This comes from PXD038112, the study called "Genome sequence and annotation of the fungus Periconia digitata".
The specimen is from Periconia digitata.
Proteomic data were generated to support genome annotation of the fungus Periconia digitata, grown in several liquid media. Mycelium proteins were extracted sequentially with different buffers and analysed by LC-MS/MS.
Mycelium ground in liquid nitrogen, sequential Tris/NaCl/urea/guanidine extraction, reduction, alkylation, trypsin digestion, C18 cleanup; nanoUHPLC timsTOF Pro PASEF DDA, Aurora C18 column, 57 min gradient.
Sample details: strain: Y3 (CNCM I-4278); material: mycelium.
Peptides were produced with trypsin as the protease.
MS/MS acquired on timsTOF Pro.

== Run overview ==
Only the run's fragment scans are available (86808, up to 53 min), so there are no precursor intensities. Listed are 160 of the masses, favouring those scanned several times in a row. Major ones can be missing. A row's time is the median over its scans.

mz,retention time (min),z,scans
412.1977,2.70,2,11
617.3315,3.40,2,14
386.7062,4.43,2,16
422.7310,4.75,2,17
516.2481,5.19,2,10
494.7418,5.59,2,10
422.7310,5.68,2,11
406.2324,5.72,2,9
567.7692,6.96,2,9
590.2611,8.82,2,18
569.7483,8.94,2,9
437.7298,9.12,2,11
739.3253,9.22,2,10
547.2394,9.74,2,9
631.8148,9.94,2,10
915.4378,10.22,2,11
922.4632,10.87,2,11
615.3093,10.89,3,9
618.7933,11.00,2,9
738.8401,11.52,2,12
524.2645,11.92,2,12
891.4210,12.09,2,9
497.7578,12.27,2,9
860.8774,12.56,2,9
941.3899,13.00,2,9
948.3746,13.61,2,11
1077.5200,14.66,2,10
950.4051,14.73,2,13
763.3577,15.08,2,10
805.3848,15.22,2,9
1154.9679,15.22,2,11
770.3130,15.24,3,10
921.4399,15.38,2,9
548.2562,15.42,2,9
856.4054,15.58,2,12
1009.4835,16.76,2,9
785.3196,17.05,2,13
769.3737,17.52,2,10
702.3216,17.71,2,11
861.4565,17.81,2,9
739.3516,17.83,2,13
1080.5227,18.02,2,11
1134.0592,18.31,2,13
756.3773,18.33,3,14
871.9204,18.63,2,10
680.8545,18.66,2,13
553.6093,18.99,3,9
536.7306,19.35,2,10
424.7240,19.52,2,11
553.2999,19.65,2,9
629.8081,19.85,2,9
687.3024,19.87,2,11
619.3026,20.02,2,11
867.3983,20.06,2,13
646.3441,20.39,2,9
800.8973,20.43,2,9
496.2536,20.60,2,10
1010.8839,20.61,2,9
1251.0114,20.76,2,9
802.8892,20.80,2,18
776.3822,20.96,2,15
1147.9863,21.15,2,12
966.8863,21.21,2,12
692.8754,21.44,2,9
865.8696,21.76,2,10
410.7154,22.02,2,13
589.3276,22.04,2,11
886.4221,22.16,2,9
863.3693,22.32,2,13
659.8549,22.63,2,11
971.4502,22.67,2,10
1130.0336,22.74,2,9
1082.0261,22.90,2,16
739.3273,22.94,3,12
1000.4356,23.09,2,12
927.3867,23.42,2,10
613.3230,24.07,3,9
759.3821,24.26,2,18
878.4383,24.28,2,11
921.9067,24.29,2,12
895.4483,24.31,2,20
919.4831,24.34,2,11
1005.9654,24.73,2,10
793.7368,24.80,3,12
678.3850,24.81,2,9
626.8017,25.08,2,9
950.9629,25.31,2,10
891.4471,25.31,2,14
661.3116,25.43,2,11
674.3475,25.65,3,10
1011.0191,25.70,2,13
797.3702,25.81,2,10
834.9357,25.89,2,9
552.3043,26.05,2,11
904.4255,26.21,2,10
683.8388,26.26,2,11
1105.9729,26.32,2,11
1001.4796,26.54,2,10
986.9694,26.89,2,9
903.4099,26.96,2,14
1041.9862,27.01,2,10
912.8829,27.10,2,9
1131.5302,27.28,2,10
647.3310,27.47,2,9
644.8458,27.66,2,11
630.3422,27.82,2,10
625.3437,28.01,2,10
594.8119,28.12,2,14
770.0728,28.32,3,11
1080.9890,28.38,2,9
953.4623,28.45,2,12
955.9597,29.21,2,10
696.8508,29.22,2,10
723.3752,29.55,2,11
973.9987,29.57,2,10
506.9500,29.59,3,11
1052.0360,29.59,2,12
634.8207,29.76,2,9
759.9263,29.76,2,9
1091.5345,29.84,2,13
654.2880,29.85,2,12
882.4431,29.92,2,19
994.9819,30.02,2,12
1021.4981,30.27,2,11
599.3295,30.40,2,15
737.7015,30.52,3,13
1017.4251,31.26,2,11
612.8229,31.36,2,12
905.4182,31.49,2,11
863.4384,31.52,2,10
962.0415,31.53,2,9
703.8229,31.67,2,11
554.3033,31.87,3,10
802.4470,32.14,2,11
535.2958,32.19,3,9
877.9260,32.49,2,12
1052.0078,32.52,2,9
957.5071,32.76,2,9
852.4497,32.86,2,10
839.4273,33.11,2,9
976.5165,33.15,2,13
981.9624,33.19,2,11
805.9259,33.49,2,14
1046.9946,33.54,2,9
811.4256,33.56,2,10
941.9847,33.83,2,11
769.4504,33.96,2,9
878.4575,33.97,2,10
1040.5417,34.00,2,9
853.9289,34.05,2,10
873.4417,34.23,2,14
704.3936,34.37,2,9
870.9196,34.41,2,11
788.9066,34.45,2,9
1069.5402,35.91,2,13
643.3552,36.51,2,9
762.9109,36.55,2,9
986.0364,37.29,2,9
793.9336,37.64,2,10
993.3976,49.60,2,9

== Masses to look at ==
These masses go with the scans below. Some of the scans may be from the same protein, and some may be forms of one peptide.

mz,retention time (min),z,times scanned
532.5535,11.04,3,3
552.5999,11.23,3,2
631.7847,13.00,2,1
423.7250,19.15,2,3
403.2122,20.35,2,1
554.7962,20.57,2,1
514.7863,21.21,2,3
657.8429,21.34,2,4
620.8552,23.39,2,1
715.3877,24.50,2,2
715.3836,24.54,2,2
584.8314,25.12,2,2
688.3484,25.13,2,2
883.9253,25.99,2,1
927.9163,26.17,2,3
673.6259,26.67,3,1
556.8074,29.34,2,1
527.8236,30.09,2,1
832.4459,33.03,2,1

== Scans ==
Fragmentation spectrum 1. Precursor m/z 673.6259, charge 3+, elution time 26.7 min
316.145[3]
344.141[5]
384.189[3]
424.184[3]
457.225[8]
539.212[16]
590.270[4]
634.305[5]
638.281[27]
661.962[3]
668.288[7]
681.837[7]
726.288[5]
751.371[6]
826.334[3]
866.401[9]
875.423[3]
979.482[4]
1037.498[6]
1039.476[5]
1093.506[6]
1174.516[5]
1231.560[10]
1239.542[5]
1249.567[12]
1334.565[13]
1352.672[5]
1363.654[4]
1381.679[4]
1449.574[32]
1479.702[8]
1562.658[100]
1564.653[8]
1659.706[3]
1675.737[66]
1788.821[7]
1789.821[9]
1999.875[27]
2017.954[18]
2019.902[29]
Peak identities: 316.145 -> a3, 344.141 -> b3, 457.225 -> b4, 1174.516 -> y10, 1449.574 -> y12, 1562.658 -> y13, 1675.737 -> y14, 1788.821 -> y15, 1789.821 -> y15 M+1
Candidate: DDIILDC[Carbamidomethyl]GNEHFANTER
How sure: 90%

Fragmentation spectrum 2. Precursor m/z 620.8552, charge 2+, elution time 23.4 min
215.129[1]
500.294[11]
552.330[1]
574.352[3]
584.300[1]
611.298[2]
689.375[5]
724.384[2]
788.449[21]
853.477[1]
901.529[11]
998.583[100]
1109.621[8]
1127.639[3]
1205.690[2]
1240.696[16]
Peak identities: 552.330 -> b5, 574.352 -> y5, 611.298 -> internal PLVDDA, 689.375 -> y6, 788.449 -> y7, 901.529 -> y8, 998.583 -> y9, 1109.621 -> y10-H2O, 1127.639 -> y10
Candidate: LEPLVDDALKK
How sure: 99%

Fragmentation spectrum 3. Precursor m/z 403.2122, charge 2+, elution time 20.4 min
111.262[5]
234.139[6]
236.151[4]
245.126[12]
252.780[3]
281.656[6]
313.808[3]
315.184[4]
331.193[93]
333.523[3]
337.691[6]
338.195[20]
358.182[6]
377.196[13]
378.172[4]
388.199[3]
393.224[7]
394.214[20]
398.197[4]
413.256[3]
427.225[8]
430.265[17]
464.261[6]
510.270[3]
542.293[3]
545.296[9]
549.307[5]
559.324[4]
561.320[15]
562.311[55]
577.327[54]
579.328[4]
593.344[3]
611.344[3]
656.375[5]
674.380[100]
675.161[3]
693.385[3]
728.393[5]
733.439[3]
Peak identities: 234.139 -> y2, 245.126 -> internal PF, 331.193 -> y3, 337.691 -> y6(2+), 430.265 -> y4, 559.324 -> y5-H2O, 577.327 -> y5, 656.375 -> y6-H2O, 674.380 -> y6
Candidate: MPFVPSK
How sure: 80%

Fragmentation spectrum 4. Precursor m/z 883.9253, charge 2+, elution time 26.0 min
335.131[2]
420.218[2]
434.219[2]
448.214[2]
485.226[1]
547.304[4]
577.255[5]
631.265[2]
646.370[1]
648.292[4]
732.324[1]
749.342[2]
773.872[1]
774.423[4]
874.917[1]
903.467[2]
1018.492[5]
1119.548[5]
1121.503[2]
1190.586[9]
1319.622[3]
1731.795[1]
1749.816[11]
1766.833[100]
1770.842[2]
Peak identities: 335.131 -> b3, 420.218 -> a4, 434.219 -> y4, 448.214 -> b4, 547.304 -> y5, 577.255 -> b5, 631.265 -> b6-NH3, 646.370 -> y6, 648.292 -> b6, 749.342 -> b7, 773.872 -> y14(2+), 774.423 -> y7, 874.917 -> precursor-H2O(2+), 903.467 -> y8, 1018.492 -> y9, 1119.548 -> y10, 1190.586 -> y11, 1319.622 -> y12, 1766.833 -> precursor
Candidate: YGNLEATDEQVIEASK
How sure: 99%

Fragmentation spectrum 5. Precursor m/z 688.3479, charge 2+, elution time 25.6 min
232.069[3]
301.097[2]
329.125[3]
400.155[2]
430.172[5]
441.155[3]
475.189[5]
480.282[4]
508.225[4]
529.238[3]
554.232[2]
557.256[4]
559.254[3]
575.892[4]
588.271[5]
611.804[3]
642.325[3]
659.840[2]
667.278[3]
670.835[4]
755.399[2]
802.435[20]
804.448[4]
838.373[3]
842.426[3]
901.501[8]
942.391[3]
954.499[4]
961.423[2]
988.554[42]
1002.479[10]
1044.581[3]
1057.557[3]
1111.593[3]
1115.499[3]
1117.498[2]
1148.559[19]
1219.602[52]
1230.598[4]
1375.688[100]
Peak identities: 475.189 -> b5, 659.840 -> y11(2+), 802.435 -> y6, 901.501 -> y7, 988.554 -> y8, 1148.559 -> y9, 1219.602 -> y10, 1375.688 -> precursor
Candidate: GVAC[Carbamidomethyl]SVYEHLLK
How sure: 99%

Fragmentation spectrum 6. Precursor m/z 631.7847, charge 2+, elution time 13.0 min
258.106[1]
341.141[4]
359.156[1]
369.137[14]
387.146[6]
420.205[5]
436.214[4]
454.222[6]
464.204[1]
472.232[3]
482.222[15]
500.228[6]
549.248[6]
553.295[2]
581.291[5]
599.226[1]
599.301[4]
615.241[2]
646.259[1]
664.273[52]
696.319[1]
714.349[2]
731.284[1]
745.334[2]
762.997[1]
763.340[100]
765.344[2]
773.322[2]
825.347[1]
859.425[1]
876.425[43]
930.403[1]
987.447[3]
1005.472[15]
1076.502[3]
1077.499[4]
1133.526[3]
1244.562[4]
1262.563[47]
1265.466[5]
Peak identities: 258.106 -> b3, 359.156 -> a4, 369.137 -> b4-H2O, 387.146 -> b4, 420.205 -> y4, 482.222 -> b5-H2O, 500.228 -> b5, 549.248 -> y5, 581.291 -> b6-H2O, 599.301 -> b6, 646.259 -> y6-H2O, 664.273 -> y6, 696.319 -> b7-H2O, 745.334 -> y7-H2O, 763.340 -> y7, 825.347 -> b8-H2O, 876.425 -> y8, 930.403 -> b9, 987.447 -> y9-H2O, 1005.472 -> y9, 1076.502 -> y10, 1077.499 -> y10 M+1, 1133.526 -> y11, 1262.563 -> precursor
Candidate: EGAEIVDESGEK
How sure: 99%

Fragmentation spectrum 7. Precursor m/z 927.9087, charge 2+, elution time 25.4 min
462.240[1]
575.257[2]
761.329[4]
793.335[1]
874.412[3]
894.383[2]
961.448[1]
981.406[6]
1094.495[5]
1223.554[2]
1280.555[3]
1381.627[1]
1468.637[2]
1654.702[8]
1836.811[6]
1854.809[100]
Peak identities: 462.240 -> y3, 575.257 -> b6, 761.329 -> b8, 793.335 -> y6, 874.412 -> b9, 894.383 -> y7, 961.448 -> b10, 981.406 -> y8, 1094.495 -> y9, 1223.554 -> y10, 1280.555 -> y11, 1381.627 -> y12, 1468.637 -> y13, 1654.702 -> y15, 1854.809 -> precursor
Candidate: SLGESTGELSTDSEWEK
How sure: 99%

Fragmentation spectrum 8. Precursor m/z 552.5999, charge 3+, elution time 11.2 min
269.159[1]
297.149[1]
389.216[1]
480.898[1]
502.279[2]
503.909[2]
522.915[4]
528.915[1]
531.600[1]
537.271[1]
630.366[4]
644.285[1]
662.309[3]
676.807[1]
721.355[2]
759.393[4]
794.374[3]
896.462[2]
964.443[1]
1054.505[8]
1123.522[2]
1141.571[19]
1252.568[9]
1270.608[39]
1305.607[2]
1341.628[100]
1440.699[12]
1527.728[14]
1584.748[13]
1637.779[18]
Peak identities: 389.216 -> y3, 630.366 -> y5, 662.309 -> y12-H2O(2+), 759.393 -> y6, 896.462 -> y7, 1141.571 -> y10, 1252.568 -> y11-H2O, 1270.608 -> y11, 1341.628 -> y12, 1440.699 -> y13, 1527.728 -> y14, 1584.748 -> y15
Candidate: AGSVAESGTHEQLVDR
How sure: 99%

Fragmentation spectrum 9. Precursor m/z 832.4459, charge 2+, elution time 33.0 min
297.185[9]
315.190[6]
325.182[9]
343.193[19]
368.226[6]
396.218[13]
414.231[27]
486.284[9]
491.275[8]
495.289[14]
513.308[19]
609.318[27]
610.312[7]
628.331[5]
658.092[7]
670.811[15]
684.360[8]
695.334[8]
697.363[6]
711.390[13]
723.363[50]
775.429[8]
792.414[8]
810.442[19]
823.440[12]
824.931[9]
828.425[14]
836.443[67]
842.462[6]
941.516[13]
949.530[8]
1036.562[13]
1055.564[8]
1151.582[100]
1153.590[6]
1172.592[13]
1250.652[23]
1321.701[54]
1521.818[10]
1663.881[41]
Peak identities: 325.182 -> b4-H2O, 343.193 -> b4, 396.218 -> b5-H2O, 414.231 -> b5, 495.289 -> b6-H2O, 513.308 -> b6, 609.318 -> y5, 610.312 -> b7-H2O, 628.331 -> b7, 723.363 -> y6, 810.442 -> b9-H2O, 823.440 -> precursor-H2O(2+), 828.425 -> b9, 836.443 -> y7, 941.516 -> b10, 949.530 -> y8, 1036.562 -> y9, 1055.564 -> b11, 1151.582 -> y10, 1250.652 -> y11, 1321.701 -> y12, 1521.818 -> y14, 1663.881 -> precursor
Candidate: AATVAVDSLINYEAVK
How sure: 99%

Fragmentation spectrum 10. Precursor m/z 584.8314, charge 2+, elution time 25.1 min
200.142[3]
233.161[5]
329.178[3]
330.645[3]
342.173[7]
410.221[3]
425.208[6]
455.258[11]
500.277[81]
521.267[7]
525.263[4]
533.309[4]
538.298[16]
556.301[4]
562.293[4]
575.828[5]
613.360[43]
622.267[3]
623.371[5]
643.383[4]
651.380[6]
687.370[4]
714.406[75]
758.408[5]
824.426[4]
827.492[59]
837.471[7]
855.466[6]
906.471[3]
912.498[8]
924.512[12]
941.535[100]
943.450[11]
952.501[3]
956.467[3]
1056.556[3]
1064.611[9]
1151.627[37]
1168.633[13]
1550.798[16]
Peak identities: 329.178 -> internal NLT, 342.173 -> b3, 455.258 -> b4, 500.277 -> y5, 538.298 -> b5-H2O, 556.301 -> b5, 575.828 -> precursor-H2O(2+), 613.360 -> y6, 651.380 -> b6-H2O, 714.406 -> y7, 827.492 -> y8, 837.471 -> b8, 924.512 -> y9-NH3, 941.535 -> y9
Candidate: NLNLTIPAGQK
How sure: 99%

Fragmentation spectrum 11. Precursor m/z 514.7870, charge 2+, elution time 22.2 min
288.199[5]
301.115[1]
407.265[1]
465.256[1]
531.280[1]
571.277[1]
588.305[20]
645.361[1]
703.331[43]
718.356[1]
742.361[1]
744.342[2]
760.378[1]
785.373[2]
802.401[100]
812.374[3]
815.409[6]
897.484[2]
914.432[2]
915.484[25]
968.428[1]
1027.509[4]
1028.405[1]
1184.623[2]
Peak identities: 288.199 -> y2, 531.280 -> y4, 571.277 -> y5-NH3, 588.305 -> y5, 703.331 -> y6, 785.373 -> y7-NH3, 802.401 -> y7, 897.484 -> y8-H2O, 915.484 -> y8
Candidate: ILVDGQDIR
How sure: 99%

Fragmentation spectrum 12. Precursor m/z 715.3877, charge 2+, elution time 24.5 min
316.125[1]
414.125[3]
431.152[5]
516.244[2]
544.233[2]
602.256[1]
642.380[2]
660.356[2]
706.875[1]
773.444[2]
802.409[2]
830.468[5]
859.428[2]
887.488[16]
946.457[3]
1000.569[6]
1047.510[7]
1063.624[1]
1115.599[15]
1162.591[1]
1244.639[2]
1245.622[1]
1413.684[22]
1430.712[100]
Peak identities: 642.380 -> y6, 706.875 -> precursor-NH3(2+), 802.409 -> y7, 859.428 -> y8, 946.457 -> y9, 1047.510 -> y10
Candidate: IGVITSGC[Carbamidomethyl]PSPTLK
How sure: 90%
Likely co-fragmented peptide: WEDIGGLEEVKR/2 at m/z 715.86, with 316.125 -> b2, 431.152 -> b3, 773.444 -> y6, 830.468 -> y7, 887.488 -> y8, 1000.569 -> y9, 1115.599 -> y10, 1244.639 -> y11

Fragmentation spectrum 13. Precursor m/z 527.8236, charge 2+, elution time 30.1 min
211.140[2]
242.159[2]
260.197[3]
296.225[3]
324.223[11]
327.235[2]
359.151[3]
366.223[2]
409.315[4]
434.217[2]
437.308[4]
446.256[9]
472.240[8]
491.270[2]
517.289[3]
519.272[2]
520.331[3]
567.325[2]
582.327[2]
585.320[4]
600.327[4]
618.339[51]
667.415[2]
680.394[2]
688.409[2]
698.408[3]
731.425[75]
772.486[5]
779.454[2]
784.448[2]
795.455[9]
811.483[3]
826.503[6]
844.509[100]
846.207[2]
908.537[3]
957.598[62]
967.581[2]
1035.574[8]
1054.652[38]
Peak identities: 211.140 -> b2, 260.197 -> y2, 296.225 -> a3, 324.223 -> b3, 359.151 -> internal TAGE, 366.223 -> y7(2+), 409.315 -> a4, 437.308 -> b4, 446.256 -> y4, 517.289 -> y5, 600.327 -> y6-H2O, 618.339 -> y6, 731.425 -> y7, 795.455 -> b8, 826.503 -> y8-H2O, 844.509 -> y8, 908.537 -> b9, 957.598 -> y9
Candidate: PLLLTAGELK
How sure: 99%

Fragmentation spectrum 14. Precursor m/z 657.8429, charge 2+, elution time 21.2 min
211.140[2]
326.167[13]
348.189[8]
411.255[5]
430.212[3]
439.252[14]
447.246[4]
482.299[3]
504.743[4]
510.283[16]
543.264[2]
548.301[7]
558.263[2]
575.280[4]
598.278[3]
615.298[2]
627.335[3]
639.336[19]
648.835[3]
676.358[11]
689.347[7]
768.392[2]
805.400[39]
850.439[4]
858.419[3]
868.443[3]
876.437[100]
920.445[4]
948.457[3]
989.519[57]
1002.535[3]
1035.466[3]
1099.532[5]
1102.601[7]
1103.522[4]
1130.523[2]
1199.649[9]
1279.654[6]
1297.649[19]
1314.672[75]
Peak identities: 326.167 -> b3, 348.189 -> y3, 411.255 -> a4, 430.212 -> y8-NH3(2+), 439.252 -> b4, 510.283 -> b5, 548.301 -> y5, 639.336 -> b6, 648.835 -> precursor-H2O(2+), 676.358 -> y6, 805.400 -> y7, 858.419 -> y8-H2O, 868.443 -> b8, 876.437 -> y8, 989.519 -> y9, 1102.601 -> y10, 1199.649 -> y11
Candidate: DPLLAEQTVSNK
How sure: 99%

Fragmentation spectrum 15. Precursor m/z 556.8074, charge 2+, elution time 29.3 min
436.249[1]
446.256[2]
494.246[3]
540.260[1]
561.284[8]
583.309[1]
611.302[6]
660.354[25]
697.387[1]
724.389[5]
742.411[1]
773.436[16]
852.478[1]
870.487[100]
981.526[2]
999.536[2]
Against scan 2, this peptide measures about 128.10 Da lighter. Shifted by that mass: scan 2's y5 to 446.256 (y4 here), y6 to 561.284 (y5 here), y7 to 660.354 (y6 here), y8 to 773.436 (y7 here), y9 to 870.487 (y8 here).
Peak identities: 446.256 -> y4, 540.260 -> internal PLVDD, 561.284 -> y5, 611.302 -> internal PLVDDA, 660.354 -> y6, 773.436 -> y7, 852.478 -> y8-H2O, 870.487 -> y8, 981.526 -> y9-H2O, 999.536 -> y9
Candidate: LEPLVDDALK
How sure: 99%

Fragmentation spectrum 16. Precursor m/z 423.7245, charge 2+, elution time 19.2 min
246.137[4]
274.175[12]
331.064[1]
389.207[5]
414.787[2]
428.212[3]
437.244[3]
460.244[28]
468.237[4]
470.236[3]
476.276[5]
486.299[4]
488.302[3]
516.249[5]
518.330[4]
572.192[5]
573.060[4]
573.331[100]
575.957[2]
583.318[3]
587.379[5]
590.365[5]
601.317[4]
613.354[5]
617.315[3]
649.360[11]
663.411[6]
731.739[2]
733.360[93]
Peak identities: 389.207 -> y3, 460.244 -> y4, 573.331 -> y5, 733.360 -> y6
Candidate: LC[Carbamidomethyl]LAVDR
How sure: 35%
Other possibilities: IC[Carbamidomethyl]IAVDR (35%)
Leucine and isoleucine cannot be told apart here.

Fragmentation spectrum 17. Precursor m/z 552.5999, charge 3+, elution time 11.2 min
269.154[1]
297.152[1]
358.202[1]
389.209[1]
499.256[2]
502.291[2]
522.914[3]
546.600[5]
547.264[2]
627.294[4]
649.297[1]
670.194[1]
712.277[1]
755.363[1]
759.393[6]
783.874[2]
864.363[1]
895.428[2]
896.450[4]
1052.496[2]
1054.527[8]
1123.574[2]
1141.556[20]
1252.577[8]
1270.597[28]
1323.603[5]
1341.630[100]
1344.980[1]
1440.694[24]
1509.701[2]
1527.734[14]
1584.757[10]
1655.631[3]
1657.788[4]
The same precursor as scan 8 and at about the same time. The peaks in common include scan 8's y6, y7, y10, y11, y12, y13, y14 and y15.
Peak identities: 297.152 -> b4-H2O, 389.209 -> y3, 499.256 -> y8(2+), 502.291 -> y4, 546.600 -> precursor-H2O(3+), 627.294 -> y11-NH3(2+), 755.363 -> y14-H2O(2+), 759.393 -> y6, 783.874 -> y15-H2O(2+), 896.450 -> y7, 1054.527 -> y9, 1141.556 -> y10, 1252.577 -> y11-H2O, 1270.597 -> y11, 1323.603 -> y12-H2O, 1341.630 -> y12, 1440.694 -> y13, 1509.701 -> y14-H2O, 1527.734 -> y14, 1584.757 -> y15
Candidate: AGSVAESGTHEQLVDR
How sure: 99%

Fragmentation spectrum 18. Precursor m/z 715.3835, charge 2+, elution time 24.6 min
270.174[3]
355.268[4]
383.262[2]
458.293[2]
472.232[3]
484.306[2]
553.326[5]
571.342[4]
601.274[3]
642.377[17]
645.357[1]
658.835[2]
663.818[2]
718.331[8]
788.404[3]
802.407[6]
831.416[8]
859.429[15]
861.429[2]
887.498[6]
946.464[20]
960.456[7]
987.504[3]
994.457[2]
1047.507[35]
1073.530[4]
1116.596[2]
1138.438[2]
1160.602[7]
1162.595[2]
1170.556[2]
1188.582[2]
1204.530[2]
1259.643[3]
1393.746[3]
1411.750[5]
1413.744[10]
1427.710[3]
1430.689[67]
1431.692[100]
Same precursor as scan 12 and at about the same time. Shared peaks include that scan's y6, y7, y8, y9 and y10.
Peak identities: 355.268 -> a4, 383.262 -> b4, 458.293 -> y4, 484.306 -> b5, 553.326 -> b6-H2O, 571.342 -> b6, 642.377 -> y6, 658.835 -> y13(2+), 802.407 -> y7, 859.429 -> y8, 946.464 -> y9, 1047.507 -> y10, 1160.602 -> y11, 1259.643 -> y12
Candidate: IGVITSGC[Carbamidomethyl]PSPTLK
How sure: 99%
Likely co-fragmented peptide: DKDLEIEDDLAR/2 at m/z 716.34, with 601.274 -> b5, 718.331 -> y6, 831.416 -> y7, 960.456 -> y8

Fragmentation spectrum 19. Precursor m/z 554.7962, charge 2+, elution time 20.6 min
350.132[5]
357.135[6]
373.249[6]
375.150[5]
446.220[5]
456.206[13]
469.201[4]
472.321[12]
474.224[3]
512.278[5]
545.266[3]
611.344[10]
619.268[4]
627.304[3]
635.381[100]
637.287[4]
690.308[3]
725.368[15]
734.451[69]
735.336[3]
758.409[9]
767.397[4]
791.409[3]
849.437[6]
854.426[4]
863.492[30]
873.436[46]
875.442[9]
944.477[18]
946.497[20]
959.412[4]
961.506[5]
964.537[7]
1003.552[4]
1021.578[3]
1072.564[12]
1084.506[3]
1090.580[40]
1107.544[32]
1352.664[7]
Peak identities: 357.135 -> b4-H2O, 373.249 -> y3, 375.150 -> b4, 446.220 -> a5, 456.206 -> b5-H2O, 472.321 -> y4, 474.224 -> b5, 619.268 -> b6-H2O, 635.381 -> y5, 637.287 -> b6, 734.451 -> y6, 863.492 -> y7, 964.537 -> y8, 1003.552 -> y9-H2O, 1021.578 -> y9
Candidate: SGTEVYVVVR
How sure: 99%

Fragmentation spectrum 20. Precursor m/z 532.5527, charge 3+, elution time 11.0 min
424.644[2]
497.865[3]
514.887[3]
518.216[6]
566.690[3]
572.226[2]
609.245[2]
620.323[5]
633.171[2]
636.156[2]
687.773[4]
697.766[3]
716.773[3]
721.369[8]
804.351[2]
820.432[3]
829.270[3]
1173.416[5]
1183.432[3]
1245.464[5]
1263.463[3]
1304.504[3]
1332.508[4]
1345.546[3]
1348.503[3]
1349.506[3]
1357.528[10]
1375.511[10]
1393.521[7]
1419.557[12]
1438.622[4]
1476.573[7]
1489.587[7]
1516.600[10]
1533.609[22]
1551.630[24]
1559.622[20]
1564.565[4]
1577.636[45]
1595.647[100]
Peak identities: no assignments
Candidate: no peptide assigned

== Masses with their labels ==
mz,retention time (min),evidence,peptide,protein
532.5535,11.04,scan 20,unassigned,-
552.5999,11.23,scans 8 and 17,AGSVAESGTHEQLVDR,"Iron-sulfur clusters transporter ATM1, mitochondrial (A0A9W4UHW8)"
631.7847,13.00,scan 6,EGAEIVDESGEK,Aminomethyltransferase (A0A9W4UDL8)
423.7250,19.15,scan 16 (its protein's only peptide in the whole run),LC[Carbamidomethyl]LAVDR (only a guess),"Alpha-galactosidase (A0A9W4U927), if the peptide is right (rests on one peptide)"
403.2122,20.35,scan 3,MPFVPSK (uncertain),"Aminomethyltransferase (A0A9W4UDL8), if the peptide is right"
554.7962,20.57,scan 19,SGTEVYVVVR,Aminomethyltransferase (A0A9W4UDL8)
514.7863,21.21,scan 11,ILVDGQDIR,"Iron-sulfur clusters transporter ATM1, mitochondrial (A0A9W4UHW8)"
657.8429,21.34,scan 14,DPLLAEQTVSNK,"Iron-sulfur clusters transporter ATM1, mitochondrial (A0A9W4UHW8)"
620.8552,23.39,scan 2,LEPLVDDALKK,Uncharacterized protein (A0A9W4UPR1)
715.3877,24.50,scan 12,IGVITSGC[Carbamidomethyl]PSPTLK,Aminomethyltransferase (A0A9W4UDL8)
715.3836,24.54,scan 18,IGVITSGC[Carbamidomethyl]PSPTLK,Aminomethyltransferase (A0A9W4UDL8)
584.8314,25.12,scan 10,NLNLTIPAGQK,"Iron-sulfur clusters transporter ATM1, mitochondrial (A0A9W4UHW8)"
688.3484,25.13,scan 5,GVAC[Carbamidomethyl]SVYEHLLK,"Iron-sulfur clusters transporter ATM1, mitochondrial (A0A9W4UHW8)"
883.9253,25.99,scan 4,YGNLEATDEQVIEASK,"Iron-sulfur clusters transporter ATM1, mitochondrial (A0A9W4UHW8)"
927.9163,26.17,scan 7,SLGESTGELSTDSEWEK,Uncharacterized protein (A0A9W4UPR1)
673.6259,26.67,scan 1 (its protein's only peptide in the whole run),DDIILDC[Carbamidomethyl]GNEHFANTER,"phosphogluconate dehydrogenase (NADP(+)-dependent, decarboxylating) (A0A9W4XVQ5) (rests on one peptide)"
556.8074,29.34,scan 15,LEPLVDDALK,Uncharacterized protein (A0A9W4UPR1)
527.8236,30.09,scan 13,PLLLTAGELK,"Iron-sulfur clusters transporter ATM1, mitochondrial (A0A9W4UHW8)"
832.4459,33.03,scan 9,AATVAVDSLINYEAVK,"Iron-sulfur clusters transporter ATM1, mitochondrial (A0A9W4UHW8)"

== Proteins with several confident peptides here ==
- Scans 2, 7 and 15: 3 peptides of Uncharacterized protein (PDIGIT_LOCUS11667, A0A9W4UPR1). These scans cover residues 557-567 and 570-586 of its 594 residues.
- Scans 4, 5, 8, 9, 10, 11, 13, 14 and 17: 8 peptides of Iron-sulfur clusters transporter ATM1, mitochondrial (PDIGIT_LOCUS8087, A0A9W4UHW8). These scans cover residues 69-80, 187-198, 292-307, 425-434, 451-461, 490-498, 529-544 and 644-659 of its 692 residues.
- Scans 6, 12, 18 and 19: 3 peptides of Aminomethyltransferase (PDIGIT_LOCUS7318, A0A9W4UDL8). These scans cover residues 424-449 and 464-473 of its 498 residues. Scan 3 may belong here too.